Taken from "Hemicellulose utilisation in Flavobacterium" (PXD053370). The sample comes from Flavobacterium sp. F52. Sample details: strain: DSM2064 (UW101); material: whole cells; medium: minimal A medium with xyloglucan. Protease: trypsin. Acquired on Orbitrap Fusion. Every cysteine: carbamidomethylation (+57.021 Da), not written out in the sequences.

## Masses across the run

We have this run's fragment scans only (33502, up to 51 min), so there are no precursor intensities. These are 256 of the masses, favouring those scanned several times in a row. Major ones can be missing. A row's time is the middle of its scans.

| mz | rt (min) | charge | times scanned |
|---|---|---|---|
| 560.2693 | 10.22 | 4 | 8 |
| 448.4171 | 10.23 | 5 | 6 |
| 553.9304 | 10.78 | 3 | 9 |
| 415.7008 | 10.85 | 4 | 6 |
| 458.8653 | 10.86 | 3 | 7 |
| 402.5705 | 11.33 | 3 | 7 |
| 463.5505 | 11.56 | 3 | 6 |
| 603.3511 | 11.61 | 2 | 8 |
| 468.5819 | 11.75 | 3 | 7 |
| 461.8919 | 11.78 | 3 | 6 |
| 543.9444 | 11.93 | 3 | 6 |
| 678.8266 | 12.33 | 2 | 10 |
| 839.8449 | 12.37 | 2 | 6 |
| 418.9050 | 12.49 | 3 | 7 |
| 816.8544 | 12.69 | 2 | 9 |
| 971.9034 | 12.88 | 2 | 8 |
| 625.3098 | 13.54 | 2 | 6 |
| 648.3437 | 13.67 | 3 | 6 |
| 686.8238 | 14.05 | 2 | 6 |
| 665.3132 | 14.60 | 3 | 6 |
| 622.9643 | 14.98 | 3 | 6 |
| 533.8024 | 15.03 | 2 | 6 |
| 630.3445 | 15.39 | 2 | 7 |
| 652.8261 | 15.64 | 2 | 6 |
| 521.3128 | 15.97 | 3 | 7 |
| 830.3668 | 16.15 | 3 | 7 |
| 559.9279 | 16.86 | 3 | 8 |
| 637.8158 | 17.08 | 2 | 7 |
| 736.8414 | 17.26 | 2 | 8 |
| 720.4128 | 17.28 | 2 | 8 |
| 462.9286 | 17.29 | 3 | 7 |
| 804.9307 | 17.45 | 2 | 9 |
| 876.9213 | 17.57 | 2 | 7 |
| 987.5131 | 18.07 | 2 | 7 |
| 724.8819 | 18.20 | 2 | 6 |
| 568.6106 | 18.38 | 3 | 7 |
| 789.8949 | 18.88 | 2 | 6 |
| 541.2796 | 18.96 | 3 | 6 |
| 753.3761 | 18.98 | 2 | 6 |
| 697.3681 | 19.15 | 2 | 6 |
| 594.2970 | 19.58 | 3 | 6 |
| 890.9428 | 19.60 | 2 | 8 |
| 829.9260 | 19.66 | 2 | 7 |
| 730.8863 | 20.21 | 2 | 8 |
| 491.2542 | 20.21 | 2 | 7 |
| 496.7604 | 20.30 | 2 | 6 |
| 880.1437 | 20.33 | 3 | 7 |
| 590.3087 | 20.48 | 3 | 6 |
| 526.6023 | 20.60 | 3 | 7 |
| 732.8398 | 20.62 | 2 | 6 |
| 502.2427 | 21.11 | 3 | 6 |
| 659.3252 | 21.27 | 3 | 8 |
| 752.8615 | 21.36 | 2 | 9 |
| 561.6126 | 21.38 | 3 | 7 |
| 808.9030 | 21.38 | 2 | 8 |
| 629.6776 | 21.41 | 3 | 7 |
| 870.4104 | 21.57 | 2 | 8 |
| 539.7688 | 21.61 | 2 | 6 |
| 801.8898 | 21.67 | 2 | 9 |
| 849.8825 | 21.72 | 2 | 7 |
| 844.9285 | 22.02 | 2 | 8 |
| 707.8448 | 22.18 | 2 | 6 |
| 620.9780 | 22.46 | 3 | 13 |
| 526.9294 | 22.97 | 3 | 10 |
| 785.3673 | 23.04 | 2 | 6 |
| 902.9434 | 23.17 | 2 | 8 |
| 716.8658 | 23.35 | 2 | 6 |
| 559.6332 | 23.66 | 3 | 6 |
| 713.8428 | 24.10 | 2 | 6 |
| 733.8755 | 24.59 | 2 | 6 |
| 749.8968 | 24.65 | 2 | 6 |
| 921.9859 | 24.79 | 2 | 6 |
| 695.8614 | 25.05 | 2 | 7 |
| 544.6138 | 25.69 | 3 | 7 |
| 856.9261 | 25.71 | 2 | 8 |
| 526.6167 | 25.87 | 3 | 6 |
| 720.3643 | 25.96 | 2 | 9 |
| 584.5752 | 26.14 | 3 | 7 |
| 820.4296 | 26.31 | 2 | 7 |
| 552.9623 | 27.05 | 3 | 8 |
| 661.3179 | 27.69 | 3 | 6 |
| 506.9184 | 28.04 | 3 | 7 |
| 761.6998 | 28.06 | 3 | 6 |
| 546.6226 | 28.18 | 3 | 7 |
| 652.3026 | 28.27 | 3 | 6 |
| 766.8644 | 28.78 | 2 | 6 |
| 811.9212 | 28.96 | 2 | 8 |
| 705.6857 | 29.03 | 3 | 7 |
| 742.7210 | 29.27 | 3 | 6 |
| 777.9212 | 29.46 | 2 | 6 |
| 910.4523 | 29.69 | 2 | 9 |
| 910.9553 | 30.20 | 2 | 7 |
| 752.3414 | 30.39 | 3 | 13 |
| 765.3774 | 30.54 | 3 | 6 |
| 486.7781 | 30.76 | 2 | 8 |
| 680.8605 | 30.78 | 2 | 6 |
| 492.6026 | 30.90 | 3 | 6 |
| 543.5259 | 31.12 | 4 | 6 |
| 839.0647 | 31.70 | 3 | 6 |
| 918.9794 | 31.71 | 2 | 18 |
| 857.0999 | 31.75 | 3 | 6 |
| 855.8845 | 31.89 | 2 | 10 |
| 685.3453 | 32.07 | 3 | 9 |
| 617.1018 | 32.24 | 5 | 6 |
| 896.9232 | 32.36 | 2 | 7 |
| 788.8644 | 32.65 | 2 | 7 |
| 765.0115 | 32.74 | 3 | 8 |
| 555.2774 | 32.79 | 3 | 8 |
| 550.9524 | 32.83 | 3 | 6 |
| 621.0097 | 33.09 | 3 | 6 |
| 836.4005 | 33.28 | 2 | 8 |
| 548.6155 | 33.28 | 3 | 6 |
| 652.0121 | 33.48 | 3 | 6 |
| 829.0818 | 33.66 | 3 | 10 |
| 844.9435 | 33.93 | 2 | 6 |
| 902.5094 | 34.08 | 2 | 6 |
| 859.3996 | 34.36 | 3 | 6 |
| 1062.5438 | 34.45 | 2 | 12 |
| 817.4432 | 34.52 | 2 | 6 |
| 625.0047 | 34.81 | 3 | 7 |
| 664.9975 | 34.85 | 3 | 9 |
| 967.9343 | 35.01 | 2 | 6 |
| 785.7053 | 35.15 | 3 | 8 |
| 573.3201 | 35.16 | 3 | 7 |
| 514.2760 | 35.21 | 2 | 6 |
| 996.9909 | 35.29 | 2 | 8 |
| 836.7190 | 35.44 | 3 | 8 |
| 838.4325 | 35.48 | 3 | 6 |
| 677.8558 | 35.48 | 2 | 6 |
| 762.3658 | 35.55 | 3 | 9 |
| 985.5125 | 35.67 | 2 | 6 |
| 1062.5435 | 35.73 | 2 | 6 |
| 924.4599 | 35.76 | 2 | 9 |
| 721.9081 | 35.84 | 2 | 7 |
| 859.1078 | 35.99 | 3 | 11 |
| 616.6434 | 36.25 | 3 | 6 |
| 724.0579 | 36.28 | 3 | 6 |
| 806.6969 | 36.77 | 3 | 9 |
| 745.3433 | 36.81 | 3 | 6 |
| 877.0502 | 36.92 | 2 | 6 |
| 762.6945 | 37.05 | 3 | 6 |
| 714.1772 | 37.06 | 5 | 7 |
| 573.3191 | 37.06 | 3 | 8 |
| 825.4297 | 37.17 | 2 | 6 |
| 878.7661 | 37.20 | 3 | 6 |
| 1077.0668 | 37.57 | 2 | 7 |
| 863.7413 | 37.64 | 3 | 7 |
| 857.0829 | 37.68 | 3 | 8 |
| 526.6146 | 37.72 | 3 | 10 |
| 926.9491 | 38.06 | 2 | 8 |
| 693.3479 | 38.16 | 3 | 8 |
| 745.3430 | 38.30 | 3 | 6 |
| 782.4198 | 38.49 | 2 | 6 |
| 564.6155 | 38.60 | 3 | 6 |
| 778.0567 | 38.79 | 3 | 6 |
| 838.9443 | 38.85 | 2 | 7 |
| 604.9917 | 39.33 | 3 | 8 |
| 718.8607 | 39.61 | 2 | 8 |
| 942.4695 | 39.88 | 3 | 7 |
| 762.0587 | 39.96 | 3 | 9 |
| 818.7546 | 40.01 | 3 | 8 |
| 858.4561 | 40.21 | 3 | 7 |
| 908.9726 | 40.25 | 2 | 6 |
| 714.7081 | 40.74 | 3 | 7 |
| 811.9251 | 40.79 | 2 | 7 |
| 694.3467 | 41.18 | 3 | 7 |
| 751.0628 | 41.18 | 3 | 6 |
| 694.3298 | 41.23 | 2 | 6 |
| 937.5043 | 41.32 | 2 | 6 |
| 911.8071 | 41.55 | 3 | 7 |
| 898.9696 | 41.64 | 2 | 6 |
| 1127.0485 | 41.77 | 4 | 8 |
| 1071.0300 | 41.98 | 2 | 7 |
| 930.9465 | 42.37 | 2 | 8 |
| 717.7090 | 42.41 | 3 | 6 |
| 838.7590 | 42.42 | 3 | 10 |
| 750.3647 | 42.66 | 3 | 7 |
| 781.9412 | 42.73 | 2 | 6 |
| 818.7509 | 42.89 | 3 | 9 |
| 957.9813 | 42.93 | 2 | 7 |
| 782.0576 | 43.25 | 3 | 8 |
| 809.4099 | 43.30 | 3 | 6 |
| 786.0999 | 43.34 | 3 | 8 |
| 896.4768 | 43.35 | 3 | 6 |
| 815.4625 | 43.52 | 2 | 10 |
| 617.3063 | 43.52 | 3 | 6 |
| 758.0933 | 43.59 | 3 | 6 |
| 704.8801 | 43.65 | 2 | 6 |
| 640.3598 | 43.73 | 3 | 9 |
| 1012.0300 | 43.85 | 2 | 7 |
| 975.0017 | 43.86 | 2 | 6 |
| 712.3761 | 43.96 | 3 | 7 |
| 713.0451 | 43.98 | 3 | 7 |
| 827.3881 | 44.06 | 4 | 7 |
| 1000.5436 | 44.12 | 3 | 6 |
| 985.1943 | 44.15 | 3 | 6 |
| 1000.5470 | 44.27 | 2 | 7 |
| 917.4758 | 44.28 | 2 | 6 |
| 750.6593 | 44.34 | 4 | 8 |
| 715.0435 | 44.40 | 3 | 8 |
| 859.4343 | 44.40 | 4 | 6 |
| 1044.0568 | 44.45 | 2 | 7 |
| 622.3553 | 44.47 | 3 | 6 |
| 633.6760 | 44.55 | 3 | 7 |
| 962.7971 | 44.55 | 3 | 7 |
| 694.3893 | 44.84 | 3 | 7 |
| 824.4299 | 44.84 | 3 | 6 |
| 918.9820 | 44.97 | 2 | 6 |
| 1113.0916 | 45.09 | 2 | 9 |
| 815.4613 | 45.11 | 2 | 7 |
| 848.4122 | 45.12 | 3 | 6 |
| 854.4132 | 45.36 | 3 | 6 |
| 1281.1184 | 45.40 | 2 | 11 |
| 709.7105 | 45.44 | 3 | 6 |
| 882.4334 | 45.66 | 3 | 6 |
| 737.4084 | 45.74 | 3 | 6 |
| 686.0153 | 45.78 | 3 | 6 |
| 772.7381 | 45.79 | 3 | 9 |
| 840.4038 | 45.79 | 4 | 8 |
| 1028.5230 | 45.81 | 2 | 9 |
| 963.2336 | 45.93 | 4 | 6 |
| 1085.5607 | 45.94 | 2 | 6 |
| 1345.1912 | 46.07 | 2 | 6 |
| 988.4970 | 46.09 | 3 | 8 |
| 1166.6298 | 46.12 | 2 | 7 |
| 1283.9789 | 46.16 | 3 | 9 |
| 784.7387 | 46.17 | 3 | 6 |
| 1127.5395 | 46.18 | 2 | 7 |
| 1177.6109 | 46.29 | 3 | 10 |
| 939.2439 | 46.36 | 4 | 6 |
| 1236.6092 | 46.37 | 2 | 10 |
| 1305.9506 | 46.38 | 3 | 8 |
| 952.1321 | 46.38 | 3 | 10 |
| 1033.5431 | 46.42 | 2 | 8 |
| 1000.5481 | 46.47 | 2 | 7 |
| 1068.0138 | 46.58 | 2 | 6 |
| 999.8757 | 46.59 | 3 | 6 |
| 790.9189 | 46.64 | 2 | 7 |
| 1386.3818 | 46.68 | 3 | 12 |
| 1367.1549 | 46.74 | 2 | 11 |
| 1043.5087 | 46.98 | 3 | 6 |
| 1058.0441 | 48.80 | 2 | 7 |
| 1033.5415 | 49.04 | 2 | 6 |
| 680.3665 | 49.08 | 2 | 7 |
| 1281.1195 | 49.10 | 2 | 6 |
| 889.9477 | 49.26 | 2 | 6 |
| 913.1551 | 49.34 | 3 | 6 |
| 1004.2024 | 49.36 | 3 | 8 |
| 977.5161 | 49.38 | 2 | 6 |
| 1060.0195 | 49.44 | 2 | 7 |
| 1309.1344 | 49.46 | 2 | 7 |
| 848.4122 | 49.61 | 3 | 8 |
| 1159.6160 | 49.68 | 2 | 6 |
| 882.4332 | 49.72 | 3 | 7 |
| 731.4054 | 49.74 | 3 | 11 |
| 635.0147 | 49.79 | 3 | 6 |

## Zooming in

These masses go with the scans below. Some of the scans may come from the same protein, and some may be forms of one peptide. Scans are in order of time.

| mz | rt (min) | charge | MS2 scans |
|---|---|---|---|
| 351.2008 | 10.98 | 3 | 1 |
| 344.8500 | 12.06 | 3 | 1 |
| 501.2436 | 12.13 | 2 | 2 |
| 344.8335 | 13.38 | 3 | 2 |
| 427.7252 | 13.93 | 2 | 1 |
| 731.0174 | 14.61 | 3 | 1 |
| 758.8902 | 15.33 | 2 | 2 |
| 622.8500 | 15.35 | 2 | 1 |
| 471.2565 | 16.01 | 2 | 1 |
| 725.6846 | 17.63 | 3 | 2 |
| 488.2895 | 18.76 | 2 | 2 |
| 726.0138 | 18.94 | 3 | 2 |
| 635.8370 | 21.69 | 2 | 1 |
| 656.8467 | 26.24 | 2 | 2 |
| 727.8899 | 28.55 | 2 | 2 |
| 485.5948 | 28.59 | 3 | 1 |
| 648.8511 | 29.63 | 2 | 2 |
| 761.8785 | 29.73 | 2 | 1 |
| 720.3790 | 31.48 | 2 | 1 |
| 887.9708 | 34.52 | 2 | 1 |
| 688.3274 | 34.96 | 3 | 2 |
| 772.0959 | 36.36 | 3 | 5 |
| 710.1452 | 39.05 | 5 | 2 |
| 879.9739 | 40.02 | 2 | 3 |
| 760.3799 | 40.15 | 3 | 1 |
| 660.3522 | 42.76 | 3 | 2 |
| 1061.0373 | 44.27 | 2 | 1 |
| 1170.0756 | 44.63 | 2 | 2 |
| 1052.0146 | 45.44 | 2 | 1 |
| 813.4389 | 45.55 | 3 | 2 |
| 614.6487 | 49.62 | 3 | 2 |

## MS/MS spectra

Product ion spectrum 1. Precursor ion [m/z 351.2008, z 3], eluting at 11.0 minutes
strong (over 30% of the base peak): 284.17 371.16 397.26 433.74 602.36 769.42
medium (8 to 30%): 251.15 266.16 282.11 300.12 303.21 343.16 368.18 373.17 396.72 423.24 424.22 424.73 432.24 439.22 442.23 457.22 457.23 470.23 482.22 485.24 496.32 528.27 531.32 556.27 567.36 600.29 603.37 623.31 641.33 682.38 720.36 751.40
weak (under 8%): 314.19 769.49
Call: GKPSDAVLHK
ID confidence: almost certain, 99%
From: succinate dehydrogenase (NU08_1659, A0A444W0D3, Flavobacterium anhuiense)
Labelled peaks: 769.42 [y7], 397.26 [y3], 284.17 [y2], 433.74 [y8++], 371.16 [int. PSDA], 567.36 [y5], 485.24 [b5], 266.16 [y2-H2O], 373.17 [int. SDAV], 424.73 [y8-H2O++], 682.38 [y6], 251.15 [int. LH], 556.27 [b6], 496.32 [y4], 751.40 [b8-NH3]

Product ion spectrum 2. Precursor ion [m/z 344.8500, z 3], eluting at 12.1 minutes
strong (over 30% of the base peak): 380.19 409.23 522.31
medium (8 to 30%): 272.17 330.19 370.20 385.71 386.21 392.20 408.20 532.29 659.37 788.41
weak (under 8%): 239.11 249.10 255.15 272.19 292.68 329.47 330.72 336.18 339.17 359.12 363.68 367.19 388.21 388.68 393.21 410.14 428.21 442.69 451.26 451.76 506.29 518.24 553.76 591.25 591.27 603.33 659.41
Call: MIEHLHPR
ID confidence: almost certain, 99%
Labelled peaks: 522.31 [y4], 409.23 [y3], 380.19 [int. IEH], 272.17 [y2], 659.37 [y5], 788.41 [y6], 392.20 [y3-NH3], 330.19 [y5++], 385.71 [y6-H2O++], 339.17 [p-NH3+++], 255.15 [y2-NH3], 451.26 [y7++], 388.21 [int. HLH]

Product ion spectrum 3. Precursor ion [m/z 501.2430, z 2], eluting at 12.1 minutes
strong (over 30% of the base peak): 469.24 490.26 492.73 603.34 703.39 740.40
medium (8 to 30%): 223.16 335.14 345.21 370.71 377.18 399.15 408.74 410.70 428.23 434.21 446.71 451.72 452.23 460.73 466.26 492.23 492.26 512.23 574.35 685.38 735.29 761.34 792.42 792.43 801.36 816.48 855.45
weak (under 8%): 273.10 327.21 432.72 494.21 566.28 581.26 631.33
Call: M[Oxidation]NHILSDR
ID confidence: almost certain, 99%
From: Aminotransferase (SAMN02927916_4444, A0ABY0M3W9, Flavobacterium anhuiense)
Labelled peaks: 603.34 [y5], 490.26 [y4], 740.40 [y6], 492.73 [p-NH3++], 469.24 [p-CH4SO++], 370.71 [y6++], 492.23 [p-H2O++], 377.18 [y3], 512.23 [b4], 399.15 [b3], 335.14 [b3-CH4SO], 494.21 [b4-H2O]

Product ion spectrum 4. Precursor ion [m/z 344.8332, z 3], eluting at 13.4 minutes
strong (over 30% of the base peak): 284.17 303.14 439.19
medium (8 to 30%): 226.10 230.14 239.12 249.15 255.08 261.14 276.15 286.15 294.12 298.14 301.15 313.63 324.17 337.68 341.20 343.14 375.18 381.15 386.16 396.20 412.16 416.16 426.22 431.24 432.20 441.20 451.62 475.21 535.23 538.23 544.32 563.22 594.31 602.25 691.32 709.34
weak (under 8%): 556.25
Call: HSVDYFHK
ID confidence: almost certain, 98%
From: succinate dehydrogenase (NU08_1659, A0A444W0D3, Flavobacterium anhuiense)
Labelled peaks: 439.19 [b4], 284.17 [y2], 431.24 [y3], 602.25 [b5], 709.34 [y5], 691.32 [y5-H2O], 324.17 [b3], 594.31 [y4]

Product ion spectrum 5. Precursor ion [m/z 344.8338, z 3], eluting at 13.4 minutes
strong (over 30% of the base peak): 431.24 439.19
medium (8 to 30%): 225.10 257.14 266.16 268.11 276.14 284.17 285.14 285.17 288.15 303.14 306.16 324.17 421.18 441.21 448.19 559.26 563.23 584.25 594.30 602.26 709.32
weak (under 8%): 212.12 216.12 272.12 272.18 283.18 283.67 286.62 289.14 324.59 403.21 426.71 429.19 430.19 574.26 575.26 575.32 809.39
The same precursor as scan 4 and at about the same time. Recurring here: that scan's b3, b4, b5, y2, y3, y4 and y5.
Call: HSVDYFHK
ID confidence: almost certain, 99%
From: succinate dehydrogenase (NU08_1659, A0A444W0D3, Flavobacterium anhuiense)
Labelled peaks: 439.19 [b4], 431.24 [y3], 421.18 [b4-H2O], 284.17 [y2], 285.14 [int. FH], 594.30 [y4], 324.17 [b3], 709.32 [y5], 584.25 [b5-H2O], 225.10 [b2], 448.19 [int. YFH], 257.14 [int. FH-CO], 563.23 [int. DYFH], 602.26 [b5], 306.16 [b3-H2O], 574.26 [a5], 216.12 [y3++], 289.14 [y4-NH3++]

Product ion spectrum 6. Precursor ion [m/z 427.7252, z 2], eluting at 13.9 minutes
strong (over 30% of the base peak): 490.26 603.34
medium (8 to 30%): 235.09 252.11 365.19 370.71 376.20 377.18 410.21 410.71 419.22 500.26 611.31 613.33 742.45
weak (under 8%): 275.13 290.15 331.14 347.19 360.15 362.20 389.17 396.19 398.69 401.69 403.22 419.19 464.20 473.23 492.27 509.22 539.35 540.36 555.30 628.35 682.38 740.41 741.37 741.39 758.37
Relative to scan 3, the neutral mass is about 147.04 Da lighter. Recurring here: that scan's y3, y4, y5, y6 and y6++. Moved by the same mass: that scan's b3 to 252.11 (b2 here), b4 to 365.19 (b3 here).
Call: NHILSDR
ID confidence: almost certain, 99%
From: Aminotransferase (SAMN02927916_4444, A0ABY0M3W9, Flavobacterium anhuiense)
Labelled peaks: 603.34 [y5], 490.26 [y4], 377.18 [y3], 235.09 [b2-NH3], 370.71 [y6++], 252.11 [b2], 419.22 [p-NH3++], 365.19 [b3], 740.41 [y6], 360.15 [y3-NH3], 290.15 [y2], 362.20 [y6-NH3++], 473.23 [y4-NH3], 347.19 [b3-H2O]

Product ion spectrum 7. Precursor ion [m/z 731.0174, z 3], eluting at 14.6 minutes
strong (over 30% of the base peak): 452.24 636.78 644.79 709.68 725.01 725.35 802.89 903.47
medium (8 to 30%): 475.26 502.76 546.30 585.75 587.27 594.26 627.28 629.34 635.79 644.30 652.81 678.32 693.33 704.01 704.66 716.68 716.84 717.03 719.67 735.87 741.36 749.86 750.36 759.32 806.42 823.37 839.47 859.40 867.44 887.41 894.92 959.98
Call: GTDANKGDKEGNTPLM[Oxidation]AAASAR
ID confidence: highly likely, 90%
Labelled peaks: 725.35 [p-NH3+++], 709.68 [p-CH4SO+++], 725.01 [p-H2O+++], 452.24 [y9++], 903.47 [y9], 644.79 [b13++], 802.89 [y16++], 475.26 [y5], 750.36 [b15++ M+1], 546.30 [y6], 749.86 [b15++], 839.47 [y9-CH4SO], 693.33 [y7], 635.79 [b13-H2O++], 594.26 [b12++], 806.42 [y8], 629.34 [y7-CH4SO], 627.28 [b7-NH3], 759.32 [b8], 585.75 [b12-NH3++], 587.27 [b6], 887.41 [b9], 644.30 [b7], 823.37 [b16++], 502.76 [y10++], 652.81 [y13++]

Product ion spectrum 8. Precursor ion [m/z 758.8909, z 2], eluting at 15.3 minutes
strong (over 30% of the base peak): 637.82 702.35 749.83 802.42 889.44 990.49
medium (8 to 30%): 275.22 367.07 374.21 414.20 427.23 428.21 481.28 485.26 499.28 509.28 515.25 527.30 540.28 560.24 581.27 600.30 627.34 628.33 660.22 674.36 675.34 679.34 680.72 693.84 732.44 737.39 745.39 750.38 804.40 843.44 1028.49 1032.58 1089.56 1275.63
Call: IQGQ[Deamidated]VTSGANSVAQR
ID confidence: about even, 55%
Next best: IQ[Deamidated]GQVTSGANSVAQR, about even, 40%
From: Aminotransferase (SAMN02927916_4444, A0ABY0M3W9, Flavobacterium anhuiense)
Labelled peaks for the leading candidate: 990.49 [y10], 889.44 [y9], 802.42 [y8], 702.35 [y14++], 745.39 [y7], 374.21 [y3], 1089.56 [y11], 628.33 [b6], 428.21 [b4], 414.20 [int. QGQ[Deamidated]V], 693.84 [y14-NH3++], 1275.63 [y13], 674.36 [y6], 843.44 [b9], 750.38 [p-NH3++], 509.28 [b5-H2O]

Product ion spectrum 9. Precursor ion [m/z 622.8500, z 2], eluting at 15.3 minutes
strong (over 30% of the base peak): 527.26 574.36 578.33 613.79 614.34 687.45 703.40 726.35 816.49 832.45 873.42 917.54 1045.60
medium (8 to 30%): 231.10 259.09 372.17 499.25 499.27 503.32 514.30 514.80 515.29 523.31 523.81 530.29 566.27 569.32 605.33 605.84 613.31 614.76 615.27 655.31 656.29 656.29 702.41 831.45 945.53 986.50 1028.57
Call: AQQTEIASLKR
ID confidence: more likely than not, 75%
Next best: AQQTEIASLRK, less likely, 15%
Labelled peaks for the leading candidate: 917.54 [y8], 574.36 [y5], 816.49 [y7], 687.45 [y6], 578.33 [y10-H2O++], 1045.60 [y9], 614.34 [p-NH3++], 514.80 [y9-NH3++], 523.81 [y9++ M+1], 1028.57 [y9-NH3], 523.31 [y9++], 503.32 [y4], 514.30 [y9-H2O++]
Another precursor seems to contribute: EEIFAQHGDAK [z=2] - 372.17 [b3], 527.26 [y5], 726.35 [y7], 873.42 [y8], 986.50 [y9]

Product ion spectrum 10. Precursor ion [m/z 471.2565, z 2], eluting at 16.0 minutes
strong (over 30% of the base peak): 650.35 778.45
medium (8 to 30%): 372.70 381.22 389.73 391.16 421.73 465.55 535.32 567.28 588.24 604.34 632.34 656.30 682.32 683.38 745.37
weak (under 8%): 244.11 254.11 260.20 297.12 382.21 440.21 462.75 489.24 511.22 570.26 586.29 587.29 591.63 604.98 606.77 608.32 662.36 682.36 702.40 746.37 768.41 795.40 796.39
Call: YKDQFLK
ID confidence: highly likely, 95%
Labelled peaks: 650.35 [y5], 778.45 [y6], 391.16 [int. DQF], 389.73 [y6++], 632.34 [y5-H2O], 535.32 [y4], 682.32 [b5], 381.22 [y6-NH3++], 462.75 [p-NH3++], 795.40 [b6], 260.20 [y2]

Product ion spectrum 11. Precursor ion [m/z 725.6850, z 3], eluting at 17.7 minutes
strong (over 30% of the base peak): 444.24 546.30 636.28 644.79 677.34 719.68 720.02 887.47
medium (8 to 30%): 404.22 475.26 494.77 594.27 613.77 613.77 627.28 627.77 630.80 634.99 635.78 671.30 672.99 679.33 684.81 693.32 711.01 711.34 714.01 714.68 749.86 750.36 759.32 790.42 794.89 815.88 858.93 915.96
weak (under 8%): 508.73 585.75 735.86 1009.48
Compared with scan 7, the neutral mass is about 16.00 Da lighter. Recurring here: scan 7's b8, b12++, b13++, b15++, y5 and y6. Moved by the same mass, divided by the ion's charge: scan 7's y7 to 677.34, y8 to 790.42, y9 to 887.47, y9++ to 444.24, y10++ to 494.77.
Call: GTDANKGDKEGNTPLMAAASAR
ID confidence: almost certain, 99%
Labelled peaks: 887.47 [y9], 720.02 [p-NH3+++], 677.34 [y7], 719.68 [p-H2O+++], 644.79 [b13++], 444.24 [y9++], 636.28 [b13-H2O++ M+1], 546.30 [y6], 635.78 [b13-H2O++], 794.89 [y16++], 790.42 [y8], 475.26 [y5], 759.32 [b8], 750.36 [b15++ M+1], 594.27 [b12++], 749.86 [b15++], 915.96 [y18++], 672.99 [y20+++], 404.22 [y4], 693.32 [b14++], 858.93 [y17++], 627.28 [b7-NH3], 494.77 [y10++], 508.73 [b10++], 585.75 [b12-NH3++]

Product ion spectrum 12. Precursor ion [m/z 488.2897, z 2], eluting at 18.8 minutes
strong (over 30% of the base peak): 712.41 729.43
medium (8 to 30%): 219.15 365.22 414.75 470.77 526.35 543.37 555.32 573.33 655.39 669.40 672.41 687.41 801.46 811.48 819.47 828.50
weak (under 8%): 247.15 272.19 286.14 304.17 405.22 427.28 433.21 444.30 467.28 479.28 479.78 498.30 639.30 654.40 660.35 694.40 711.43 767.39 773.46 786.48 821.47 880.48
Call: FVGEVLRR
ID confidence: almost certain, 99%
From: Large ribosomal subunit protein uL6 (rplF, A0A444VWE7, Flavobacterium anhuiense)
Labelled peaks: 712.41 [y6-NH3], 729.43 [y6], 811.48 [y7-NH3], 414.75 [y7++], 828.50 [y7], 801.46 [b7], 526.35 [y4-NH3], 672.41 [y5], 365.22 [y6++], 219.15 [a2], 543.37 [y4], 655.39 [y5-NH3], 479.78 [p-NH3++], 444.30 [y3], 479.28 [p-H2O++], 433.21 [b4], 427.28 [y3-NH3], 272.19 [y4++], 711.43 [y6-H2O], 247.15 [b2], 304.17 [b3], 654.40 [y5-H2O], 773.46 [a7], 498.30 [int. EVLR]

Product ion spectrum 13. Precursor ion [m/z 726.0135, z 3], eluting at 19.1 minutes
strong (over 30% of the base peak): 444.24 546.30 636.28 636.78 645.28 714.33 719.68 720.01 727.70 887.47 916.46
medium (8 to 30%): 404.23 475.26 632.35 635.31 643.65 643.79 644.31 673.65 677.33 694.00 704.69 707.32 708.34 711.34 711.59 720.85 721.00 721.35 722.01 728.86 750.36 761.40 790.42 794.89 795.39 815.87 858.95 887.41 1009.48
Against scan 11, this peptide measures about 0.99 Da heavier. Recurring here: scan 11's y4, y5, y6, y7, y8, y9 and y9++. Moved by the same mass, divided by the ion's charge: that scan's b13++ to 645.28, b15++ to 750.36, y16++ to 795.39, y18++ to 916.46.
Call: GTDANKGDKEGN[Deamidated]TPLMAAASAR
ID confidence: about even, 60%
Next best: GTDAN[Deamidated]KGDKEGNTPLMAAASAR, less likely, 30%
Labelled peaks for the leading candidate: 720.01 [p-H2O+++], 546.30 [y6], 887.47 [y9], 636.78 [b13-NH3++], 645.28 [b13++], 636.28 [b13-H2O++], 916.46 [y18++], 444.24 [y9++], 677.33 [y7], 750.36 [b15++], 815.87 [b16++], 795.39 [y16++], 887.41 [b9], 475.26 [y5], 790.42 [y8], 644.31 [b7], 404.23 [y4], 1009.48 [y20++]

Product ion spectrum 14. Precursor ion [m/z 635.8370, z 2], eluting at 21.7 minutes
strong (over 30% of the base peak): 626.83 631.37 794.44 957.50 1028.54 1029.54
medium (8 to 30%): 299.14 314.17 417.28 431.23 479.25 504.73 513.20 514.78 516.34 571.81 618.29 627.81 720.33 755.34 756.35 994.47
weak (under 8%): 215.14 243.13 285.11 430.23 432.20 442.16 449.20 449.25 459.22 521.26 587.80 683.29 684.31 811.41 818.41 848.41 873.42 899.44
Call: ELAYYDVAAKK
ID confidence: almost certain, 99%
Labelled peaks: 794.44 [y7], 631.37 [y6], 1029.54 [y9 M+1], 626.83 [p-H2O++], 1028.54 [y9], 957.50 [y8], 516.34 [y5], 417.28 [y4], 314.17 [b3], 514.78 [y9++], 479.25 [y8++], 513.20 [int. AYYD], 449.20 [int. YDVA], 459.22 [b4-H2O], 442.16 [int. YYD], 243.13 [b2], 215.14 [a2]

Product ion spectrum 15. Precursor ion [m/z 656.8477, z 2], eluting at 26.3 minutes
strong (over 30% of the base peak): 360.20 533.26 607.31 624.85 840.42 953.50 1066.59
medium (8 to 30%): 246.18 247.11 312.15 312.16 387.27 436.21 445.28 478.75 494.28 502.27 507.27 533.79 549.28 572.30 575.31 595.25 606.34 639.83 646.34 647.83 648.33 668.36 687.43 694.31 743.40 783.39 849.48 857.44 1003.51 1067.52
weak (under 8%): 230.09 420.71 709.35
Call: VM[Oxidation]LIGHLGDDVK
ID confidence: almost certain, 99%
From: Single-stranded DNA-binding protein (ssb_1, A0AAC9GHF3, Flavobacterium anhuiense)
Labelled peaks: 840.42 [y8], 360.20 [b3], 624.85 [p-CH4SO++], 953.50 [y9], 607.31 [y11++], 1066.59 [y10], 533.26 [y5], 646.34 [y6], 648.33 [p-NH3++], 783.39 [y7], 246.18 [y2], 575.31 [y11-CH4SO++], 647.83 [p-H2O++], 247.11 [b2], 1067.52 [b10], 533.79 [y10++], 1003.51 [b10-CH4SO], 420.71 [y8++]

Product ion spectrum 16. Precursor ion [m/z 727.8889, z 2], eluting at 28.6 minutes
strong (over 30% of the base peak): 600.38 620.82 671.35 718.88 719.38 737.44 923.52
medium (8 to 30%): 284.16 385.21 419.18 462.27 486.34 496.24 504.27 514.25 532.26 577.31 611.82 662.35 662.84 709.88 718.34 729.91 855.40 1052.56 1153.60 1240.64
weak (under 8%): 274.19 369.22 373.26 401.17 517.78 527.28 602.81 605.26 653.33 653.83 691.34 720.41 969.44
Call: ITSTEWHNLVVR
ID confidence: almost certain, 99%
From: Single-stranded DNA-binding protein (ssb_1, A0AAC9GHF3, Flavobacterium anhuiense)
Labelled peaks: 737.44 [y6], 671.35 [y11++], 620.82 [y10++], 923.52 [y7], 600.38 [y5], 719.38 [p-NH3++], 718.88 [p-H2O++], 577.31 [y9++], 1052.56 [y8], 1240.64 [y10], 662.84 [y11-H2O++ M+1], 486.34 [y4], 532.26 [b5], 462.27 [y7++], 662.35 [y11-H2O++], 611.82 [y10-H2O++], 514.25 [b5-H2O], 504.27 [a5], 385.21 [b4-H2O], 1153.60 [y9], 855.40 [b7], 419.18 [int. TSTE], 284.16 [b3-H2O], 718.34 [b6], 969.44 [b8], 373.26 [y3], 720.41 [y6-NH3], 274.19 [y2], 517.78 [y8-H2O++], 369.22 [y6++]

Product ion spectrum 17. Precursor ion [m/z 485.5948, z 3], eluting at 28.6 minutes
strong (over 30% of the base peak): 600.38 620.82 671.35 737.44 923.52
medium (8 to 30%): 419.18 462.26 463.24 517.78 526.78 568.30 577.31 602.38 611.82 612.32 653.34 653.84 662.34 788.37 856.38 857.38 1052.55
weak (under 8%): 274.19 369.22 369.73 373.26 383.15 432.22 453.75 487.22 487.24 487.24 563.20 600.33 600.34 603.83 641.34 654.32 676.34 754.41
The same neutral mass as scan 16, at another charge and at about the same time. Recurring here: that scan's y6, y6++, y7, y7++, y8, y9++, y10++ and y11++.
Call: ITSTEWHNLVVR
ID confidence: almost certain, 99%
From: Single-stranded DNA-binding protein (ssb_1, A0AAC9GHF3, Flavobacterium anhuiense)
Labelled peaks: 737.44 [y6], 671.35 [y11++], 620.82 [y10++], 600.38 [y5], 923.52 [y7], 577.31 [y9++], 462.26 [y7++], 612.32 [y10-H2O++ M+1], 611.82 [y10-H2O++], 517.78 [y8-H2O++], 662.34 [y11-H2O++], 1052.55 [y8], 568.30 [y9-H2O++], 526.78 [y8++], 419.18 [int. TSTE], 373.26 [y3], 453.75 [y7-NH3++], 369.22 [y6++], 274.19 [y2]

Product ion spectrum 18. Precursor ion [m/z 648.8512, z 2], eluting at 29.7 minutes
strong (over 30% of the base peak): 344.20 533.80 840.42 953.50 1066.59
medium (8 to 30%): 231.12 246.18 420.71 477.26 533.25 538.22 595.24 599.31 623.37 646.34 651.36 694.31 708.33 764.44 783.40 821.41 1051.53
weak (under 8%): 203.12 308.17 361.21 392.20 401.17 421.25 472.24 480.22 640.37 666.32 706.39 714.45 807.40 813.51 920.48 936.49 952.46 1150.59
Compared with scan 15, this peptide measures about 15.99 Da lighter. Recurring here: that scan's y5, y6, y7, y8, y8++, y9, y10 and y10++. Moved by the same mass, divided by the ion's charge: scan 15's b2 to 231.12, b3 to 344.20, b10 to 1051.53, y11++ to 599.31.
Call: VMLIGHLGDDVK
ID confidence: almost certain, 99%
From: Single-stranded DNA-binding protein (ssb_1, A0AAC9GHF3, Flavobacterium anhuiense)
Labelled peaks: 840.42 [y8], 953.50 [y9], 1066.59 [y10], 344.20 [b3], 533.80 [y10++], 599.31 [y11++], 646.34 [y6], 533.25 [y5], 783.40 [y7], 231.12 [b2], 1051.53 [b10], 477.26 [y9++], 246.18 [y2], 420.71 [y8++], 651.36 [b6], 764.44 [b7], 623.37 [a6], 203.12 [a2], 421.25 [int. LIGH], 361.21 [y3], 1150.59 [b11], 936.49 [b9], 308.17 [int. IGH], 392.20 [y7++]

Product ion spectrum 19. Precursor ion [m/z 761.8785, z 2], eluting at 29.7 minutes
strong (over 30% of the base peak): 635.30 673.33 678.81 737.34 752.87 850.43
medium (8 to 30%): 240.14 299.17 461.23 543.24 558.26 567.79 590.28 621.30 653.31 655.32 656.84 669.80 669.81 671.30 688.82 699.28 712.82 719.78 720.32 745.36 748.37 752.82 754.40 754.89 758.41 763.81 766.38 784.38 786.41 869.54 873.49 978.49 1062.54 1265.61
Call: KETWQIFENEAK
ID confidence: more likely than not, 80%
Next best: KETWQLFENEAK, less likely, 15%
From: Lipopolysaccharide core heptosyltransferase RfaQ (rfaQ, A0AAC9GHP1, Flavobacterium anhuiense)
Labelled peaks for the leading candidate: 752.87 [p-H2O++], 737.34 [y6], 850.43 [y7], 673.33 [b5], 786.41 [b6], 978.49 [y8], 461.23 [y4], 240.14 [b2-H2O], 655.32 [b5-H2O], 590.28 [y5], 720.32 [y6-NH3], 653.31 [b10++], 688.82 [b11++], 1265.61 [y10]

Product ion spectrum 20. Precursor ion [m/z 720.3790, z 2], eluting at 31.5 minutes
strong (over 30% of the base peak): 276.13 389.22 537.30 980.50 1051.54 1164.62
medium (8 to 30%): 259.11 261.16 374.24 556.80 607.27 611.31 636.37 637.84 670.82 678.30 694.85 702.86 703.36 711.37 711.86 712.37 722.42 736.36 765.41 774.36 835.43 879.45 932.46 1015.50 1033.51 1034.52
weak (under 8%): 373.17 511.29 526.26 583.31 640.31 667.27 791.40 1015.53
Call: FQLATNEVYINK
ID confidence: almost certain, 99%
From: Single-stranded DNA-binding protein (ssb_1, A0AAC9GHF3, Flavobacterium anhuiense)
Labelled peaks: 276.13 [b2], 980.50 [y8], 1164.62 [y10], 1051.54 [y9], 537.30 [y4], 389.22 [b3], 879.45 [y7], 637.84 [y11-H2O++], 636.37 [y5], 374.24 [y3], 259.11 [b2-NH3], 765.41 [y6], 711.37 [p-H2O++], 261.16 [y2], 711.86 [p-NH3++], 1034.52 [y9-NH3]

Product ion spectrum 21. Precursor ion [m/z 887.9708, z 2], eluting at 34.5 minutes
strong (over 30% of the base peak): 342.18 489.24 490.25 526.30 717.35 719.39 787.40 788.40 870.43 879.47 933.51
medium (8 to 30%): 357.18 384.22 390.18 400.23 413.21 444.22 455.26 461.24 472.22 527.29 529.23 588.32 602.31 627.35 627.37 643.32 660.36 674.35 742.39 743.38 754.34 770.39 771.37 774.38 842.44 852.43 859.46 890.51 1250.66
Call: INNLATSQTLAM[Oxidation]AALAR
ID confidence: highly likely, 90%
From: Aminotransferase (SAMN02927916_4444, A0ABY0M3W9, Flavobacterium anhuiense)
Labelled peaks: 342.18 [b3], 719.39 [y7], 933.51 [y9], 879.47 [p-NH3++], 526.30 [b5], 413.21 [int. NNLA], 842.44 [b8], 455.26 [b4], 627.35 [b6]

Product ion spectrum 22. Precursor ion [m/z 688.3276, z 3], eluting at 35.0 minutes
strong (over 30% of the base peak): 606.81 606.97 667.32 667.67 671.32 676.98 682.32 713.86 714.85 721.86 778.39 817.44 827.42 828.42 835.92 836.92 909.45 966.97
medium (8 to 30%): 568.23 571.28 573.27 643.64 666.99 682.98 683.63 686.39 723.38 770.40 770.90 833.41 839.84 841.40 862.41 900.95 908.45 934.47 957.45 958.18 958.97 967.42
Call: M[Oxidation]DFNLTEEHLMIQQAAR
ID confidence: highly likely, 85%
Next best: MDFNLTEEHLM[Oxidation]IQQAAR, less likely, 5%
From: Acyl-CoA dehydrogenase (SAMN02927916_3523, A0ABY0LZF6, Flavobacterium anhuiense)
Labelled peaks for the leading candidate: 682.32 [p-H2O+++], 667.32 [p-CH4SO+++ M+1], 713.86 [y12++], 827.42 [y14++], 817.44 [y7], 770.90 [y13++ M+1], 900.95 [y15++], 686.39 [y6], 666.99 [p-CH4SO+++], 770.40 [y13++]

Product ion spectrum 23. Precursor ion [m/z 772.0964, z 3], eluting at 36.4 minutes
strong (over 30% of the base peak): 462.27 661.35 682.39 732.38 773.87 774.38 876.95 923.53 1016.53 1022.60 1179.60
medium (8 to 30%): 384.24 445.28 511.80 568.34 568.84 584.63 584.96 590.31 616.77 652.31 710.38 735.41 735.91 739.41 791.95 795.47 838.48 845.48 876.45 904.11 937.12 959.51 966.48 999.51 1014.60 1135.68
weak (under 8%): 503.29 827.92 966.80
Call: ALKPTGNIQVLYGNLASEGAVAK
ID confidence: almost certain, 99%
Labelled peaks: 732.38 [y8], 1016.53 [y11], 661.35 [y7], 1022.60 [b10], 462.27 [b9++], 923.53 [b9], 1179.60 [y12], 682.39 [b7], 795.47 [b8], 959.51 [y10], 511.80 [b10++], 845.48 [y9], 735.91 [b14++ M+1], 999.51 [y11-NH3], 1135.68 [b11], 791.95 [b15++], 568.34 [b6], 445.28 [y5], 590.31 [y12++], 735.41 [b14++], 503.29 [b10-NH3++]

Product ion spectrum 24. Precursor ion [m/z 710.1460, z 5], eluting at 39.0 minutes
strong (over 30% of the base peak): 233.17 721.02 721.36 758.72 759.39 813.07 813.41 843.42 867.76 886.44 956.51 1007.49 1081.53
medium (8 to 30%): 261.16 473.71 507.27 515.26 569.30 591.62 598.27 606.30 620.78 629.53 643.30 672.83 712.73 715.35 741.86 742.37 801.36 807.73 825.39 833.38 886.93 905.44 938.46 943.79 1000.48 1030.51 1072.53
Call: FLNSAADNNYYLFLEHDAHNQIITVEHTEK
ID confidence: highly likely, 90%
Labelled peaks: 813.41 [y20+++ M+1], 843.42 [y7], 721.36 [y18+++ M+1], 813.07 [y20+++], 758.72 [y19+++], 1007.49 [y17++], 956.51 [y8], 886.44 [y15++], 721.02 [y18+++], 233.17 [a2], 643.30 [y5], 905.44 [y22+++], 261.16 [b2], 833.38 [b8], 515.26 [b5-H2O], 1072.53 [y18-NH3++], 742.37 [y6], 507.27 [y13+++]

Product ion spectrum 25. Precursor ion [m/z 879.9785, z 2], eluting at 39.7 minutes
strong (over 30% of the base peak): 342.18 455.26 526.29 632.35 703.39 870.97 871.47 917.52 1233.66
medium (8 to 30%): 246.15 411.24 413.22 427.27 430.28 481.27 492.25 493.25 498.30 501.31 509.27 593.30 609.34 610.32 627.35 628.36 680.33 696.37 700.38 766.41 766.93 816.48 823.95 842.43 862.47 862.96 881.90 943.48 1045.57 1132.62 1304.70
Against scan 21, this peptide measures about 15.98 Da lighter. The peaks in common include that scan's b3, b4, b5, b6 and b8. Shifted by that mass: scan 21's y7 to 703.39, y9 to 917.52.
Call: INNLATSQTLAMAALAR
ID confidence: almost certain, 99%
From: Aminotransferase (SAMN02927916_4444, A0ABY0M3W9, Flavobacterium anhuiense)
Labelled peaks: 342.18 [b3], 703.39 [y7], 871.47 [p-NH3++], 455.26 [b4], 870.97 [p-H2O++], 526.29 [b5], 632.35 [y6], 917.52 [y9], 1233.66 [y12], 1132.62 [y11], 501.31 [y5], 427.27 [a4], 610.32 [b6-NH3], 1304.70 [y13], 627.35 [b6], 816.48 [y8], 430.28 [y4], 509.27 [b5-NH3], 1045.57 [y10], 609.34 [b6-H2O], 766.41 [y15++], 842.43 [b8], 700.38 [y14-H2O++], 498.30 [a5], 943.48 [b9], 696.37 [b7-H2O], 246.15 [y2]

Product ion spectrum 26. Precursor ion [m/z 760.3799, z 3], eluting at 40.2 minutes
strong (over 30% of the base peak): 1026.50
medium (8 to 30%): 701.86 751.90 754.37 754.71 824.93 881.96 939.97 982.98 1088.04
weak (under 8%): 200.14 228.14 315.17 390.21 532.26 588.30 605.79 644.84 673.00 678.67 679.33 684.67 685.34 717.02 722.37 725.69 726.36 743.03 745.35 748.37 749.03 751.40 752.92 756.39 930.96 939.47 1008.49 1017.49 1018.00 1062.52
Call: NLSSDNFVNLLDDSNKLTNR
ID confidence: almost certain, 99%
Labelled peaks: 1026.50 [y18++], 982.98 [y17++], 754.71 [p-NH3+++], 701.86 [y12++], 939.97 [y16++ M+1], 751.90 [y13++ M+1], 881.96 [y15++], 754.37 [p-H2O+++], 824.93 [y14++], 751.40 [y13++], 228.14 [b2], 939.47 [y16++], 588.30 [y10++], 315.17 [b3], 684.67 [y18+++], 722.37 [y19+++], 644.84 [y11++], 1062.52 [y9], 390.21 [y3], 930.96 [y16-NH3++], 1017.49 [y18-H2O++]

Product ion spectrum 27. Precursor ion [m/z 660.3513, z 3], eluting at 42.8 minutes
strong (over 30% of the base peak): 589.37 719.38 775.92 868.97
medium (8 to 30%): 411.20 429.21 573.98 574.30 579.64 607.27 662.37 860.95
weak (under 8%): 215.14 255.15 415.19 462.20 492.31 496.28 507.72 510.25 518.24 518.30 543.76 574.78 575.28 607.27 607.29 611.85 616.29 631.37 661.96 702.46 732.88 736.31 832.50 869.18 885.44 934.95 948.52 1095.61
Call: EIWIDTKFDEIPVFVK
ID confidence: highly likely, 90%
Labelled peaks: 868.97 [y14++], 719.38 [y12++], 775.92 [y13++], 589.37 [y5], 579.64 [y14+++], 411.20 [b3-H2O], 429.21 [b3], 574.78 [b9++], 415.19 [int. WID], 702.46 [y6], 492.31 [y4]

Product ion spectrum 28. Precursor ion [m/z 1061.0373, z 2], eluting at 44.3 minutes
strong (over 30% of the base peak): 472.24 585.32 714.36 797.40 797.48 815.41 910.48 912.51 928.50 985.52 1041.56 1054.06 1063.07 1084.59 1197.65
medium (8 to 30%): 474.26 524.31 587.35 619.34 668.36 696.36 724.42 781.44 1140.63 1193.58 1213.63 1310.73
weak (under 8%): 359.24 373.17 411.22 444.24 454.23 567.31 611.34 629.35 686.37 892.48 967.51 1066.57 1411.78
Call: DIISLSLGEPDFNTPDFIK
ID confidence: about even, 60%
Next best: anything else, about even, 40%
From: Aminotransferase (SAMN02927916_4444, A0ABY0M3W9, Flavobacterium anhuiense), if the peptide is right
Labelled peaks: 910.48 [b9-H2O], 928.50 [b9], 781.44 [b8-H2O], 1193.58 [y10], 724.42 [b7-H2O], 524.31 [b5-H2O], 619.34 [y5], 611.34 [b6-H2O], 411.22 [b4-H2O], 629.35 [b6]

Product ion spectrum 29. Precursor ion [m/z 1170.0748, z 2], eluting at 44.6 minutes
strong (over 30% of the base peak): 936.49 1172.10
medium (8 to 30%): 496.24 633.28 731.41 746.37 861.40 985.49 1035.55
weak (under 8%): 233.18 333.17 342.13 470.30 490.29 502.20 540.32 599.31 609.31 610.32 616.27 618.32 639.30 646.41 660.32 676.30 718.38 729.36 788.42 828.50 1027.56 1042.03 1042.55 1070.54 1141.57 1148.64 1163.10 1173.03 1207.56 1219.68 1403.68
Call: EAGFDIIDGDSAIVPVMLYDAK
ID confidence: highly likely, 90%
Labelled peaks: 936.49 [y8], 633.28 [b6], 496.24 [y4], 861.40 [b8], 1035.55 [y9], 746.37 [b7], 1148.64 [y10], 502.20 [b5-H2O], 718.38 [a7], 1219.68 [y11], 333.17 [y3], 1403.68 [b14]

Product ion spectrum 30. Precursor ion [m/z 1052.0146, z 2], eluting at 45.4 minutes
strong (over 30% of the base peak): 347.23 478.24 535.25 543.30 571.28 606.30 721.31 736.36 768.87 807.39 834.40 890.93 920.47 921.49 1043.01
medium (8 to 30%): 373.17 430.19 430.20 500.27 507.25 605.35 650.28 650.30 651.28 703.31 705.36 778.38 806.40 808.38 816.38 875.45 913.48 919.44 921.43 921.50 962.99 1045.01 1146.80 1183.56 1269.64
Call: YGGSGLDAISYVIAMEEISK
ID confidence: almost certain, 99%
From: a variant or close relative of Acyl-CoA dehydrogenase (SAMN02927916_3523, A0ABY0LZF6, Flavobacterium anhuiense)
Labelled peaks: 721.31 [b8], 920.47 [y8], 807.39 [y7], 736.36 [y6], 1043.01 [p-H2O++], 347.23 [y3], 834.40 [b9], 535.25 [b6], 921.43 [b10], 650.28 [b7], 816.38 [b9-H2O], 913.48 [y17++], 1269.64 [y11], 1183.56 [b12], 703.31 [b8-H2O], 806.40 [a9]

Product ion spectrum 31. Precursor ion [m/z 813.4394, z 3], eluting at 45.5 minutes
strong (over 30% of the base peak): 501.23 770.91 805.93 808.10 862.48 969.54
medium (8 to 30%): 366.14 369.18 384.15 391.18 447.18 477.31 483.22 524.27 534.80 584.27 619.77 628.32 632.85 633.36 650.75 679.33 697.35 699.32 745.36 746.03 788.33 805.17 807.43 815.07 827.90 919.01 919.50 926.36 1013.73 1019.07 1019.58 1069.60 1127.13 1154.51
Call: EGNTVTIIAFGAPVHWALETLAK
ID confidence: highly likely, 90%
Labelled peaks: 969.54 [y18++], 862.48 [y16++], 805.93 [y15++], 501.23 [b5], 807.43 [p-H2O+++], 697.35 [b7-H2O], 584.27 [b6-H2O], 1019.07 [y19++], 483.22 [b5-H2O], 384.15 [b4-H2O], 632.85 [y11++], 919.01 [y17++], 1069.60 [y20++], 534.80 [y9++]

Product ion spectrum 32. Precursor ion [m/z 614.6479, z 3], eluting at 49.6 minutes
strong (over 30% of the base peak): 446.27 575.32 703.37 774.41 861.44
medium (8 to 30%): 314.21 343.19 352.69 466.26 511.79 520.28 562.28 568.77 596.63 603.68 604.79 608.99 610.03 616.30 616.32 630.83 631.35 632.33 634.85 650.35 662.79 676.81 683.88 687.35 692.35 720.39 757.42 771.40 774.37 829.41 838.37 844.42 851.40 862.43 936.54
Call: LSLSTFANFSAQETLGR
ID confidence: highly likely, 90%
Labelled peaks: 703.37 [y6], 575.32 [y5], 774.41 [y7], 861.44 [y8], 446.27 [y4], 343.19 [y6-H2O++], 720.39 [b7], 844.42 [y8-NH3], 314.21 [b3], 631.35 [b6-H2O]

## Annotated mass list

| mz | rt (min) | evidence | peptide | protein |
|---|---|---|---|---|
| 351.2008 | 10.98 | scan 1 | GKPSDAVLHK | succinate dehydrogenase (A0A444W0D3) |
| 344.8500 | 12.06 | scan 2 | MIEHLHPR | - |
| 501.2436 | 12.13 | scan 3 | M[Oxidation]NHILSDR | Aminotransferase (A0ABY0M3W9) |
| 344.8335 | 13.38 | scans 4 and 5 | HSVDYFHK | succinate dehydrogenase (A0A444W0D3) |
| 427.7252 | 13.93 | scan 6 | NHILSDR | Aminotransferase (A0ABY0M3W9) |
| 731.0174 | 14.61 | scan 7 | GTDANKGDKEGNTPLM[Oxidation]AAASAR | - |
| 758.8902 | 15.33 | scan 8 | IQGQ[Deamidated]VTSGANSVAQR (site uncertain) | Aminotransferase (A0ABY0M3W9) |
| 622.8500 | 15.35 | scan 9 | AQQTEIASLKR (uncertain) | - |
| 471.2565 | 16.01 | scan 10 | YKDQFLK | - |
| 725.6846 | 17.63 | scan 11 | GTDANKGDKEGNTPLMAAASAR | - |
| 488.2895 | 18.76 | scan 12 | FVGEVLRR | rplF |
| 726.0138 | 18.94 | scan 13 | GTDANKGDKEGN[Deamidated]TPLMAAASAR (site uncertain) | - |
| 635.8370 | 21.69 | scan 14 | ELAYYDVAAKK | - |
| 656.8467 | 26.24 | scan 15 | VM[Oxidation]LIGHLGDDVK | Single-stranded DNA-binding protein (A0AAC9GHF3) |
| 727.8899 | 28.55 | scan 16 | ITSTEWHNLVVR | Single-stranded DNA-binding protein (A0AAC9GHF3) |
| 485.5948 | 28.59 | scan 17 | ITSTEWHNLVVR | Single-stranded DNA-binding protein (A0AAC9GHF3) |
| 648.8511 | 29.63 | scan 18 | VMLIGHLGDDVK | Single-stranded DNA-binding protein (A0AAC9GHF3) |
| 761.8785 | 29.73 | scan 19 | KETWQIFENEAK (I or L uncertain) | rfaQ |
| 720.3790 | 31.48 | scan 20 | FQLATNEVYINK | Single-stranded DNA-binding protein (A0AAC9GHF3) |
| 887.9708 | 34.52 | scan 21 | INNLATSQTLAM[Oxidation]AALAR | Aminotransferase (A0ABY0M3W9) |
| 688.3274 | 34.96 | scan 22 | M[Oxidation]DFNLTEEHLMIQQAAR (site uncertain) | Acyl-CoA dehydrogenase (A0ABY0LZF6) |
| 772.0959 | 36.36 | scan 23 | ALKPTGNIQVLYGNLASEGAVAK | - |
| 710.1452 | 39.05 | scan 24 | FLNSAADNNYYLFLEHDAHNQIITVEHTEK | - |
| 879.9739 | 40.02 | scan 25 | INNLATSQTLAMAALAR | Aminotransferase (A0ABY0M3W9) |
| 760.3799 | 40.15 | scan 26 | NLSSDNFVNLLDDSNKLTNR | - |
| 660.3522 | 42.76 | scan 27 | EIWIDTKFDEIPVFVK | - |
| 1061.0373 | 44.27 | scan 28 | DIISLSLGEPDFNTPDFIK (uncertain) | Aminotransferase (A0ABY0M3W9), if the peptide is right |
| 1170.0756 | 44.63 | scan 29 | EAGFDIIDGDSAIVPVMLYDAK | - |
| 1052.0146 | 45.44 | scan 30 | YGGSGLDAISYVIAMEEISK | a variant or close relative of Acyl-CoA dehydrogenase (A0ABY0LZF6) |
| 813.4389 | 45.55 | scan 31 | EGNTVTIIAFGAPVHWALETLAK | - |
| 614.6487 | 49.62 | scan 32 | LSLSTFANFSAQETLGR | - |

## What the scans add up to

- Scans 1, 4 and 5: 2 peptides of succinate dehydrogenase (NU08_1659, A0A444W0D3, Flavobacterium anhuiense). These scans cover residues 525-532 and 641-650 of its 666 residues.
- Scans 3, 6, 8, 21 and 25: 4 peptides of Aminotransferase (SAMN02927916_4444, A0ABY0M3W9, Flavobacterium anhuiense). These scans cover residues 1-25 and 263-277 of its 396 residues. Scan 28 may belong here too.
- Scans 15, 16, 17, 18 and 20: 3 peptides of Single-stranded DNA-binding protein (ssb_1, A0AAC9GHF3, Flavobacterium anhuiense). These scans cover residues 16-27, 40-51 and 57-68 of its 154 residues.
- Scans 22 and 30: 2 peptides of Acyl-CoA dehydrogenase (SAMN02927916_3523, A0ABY0LZF6, Flavobacterium anhuiense) or of its close relatives.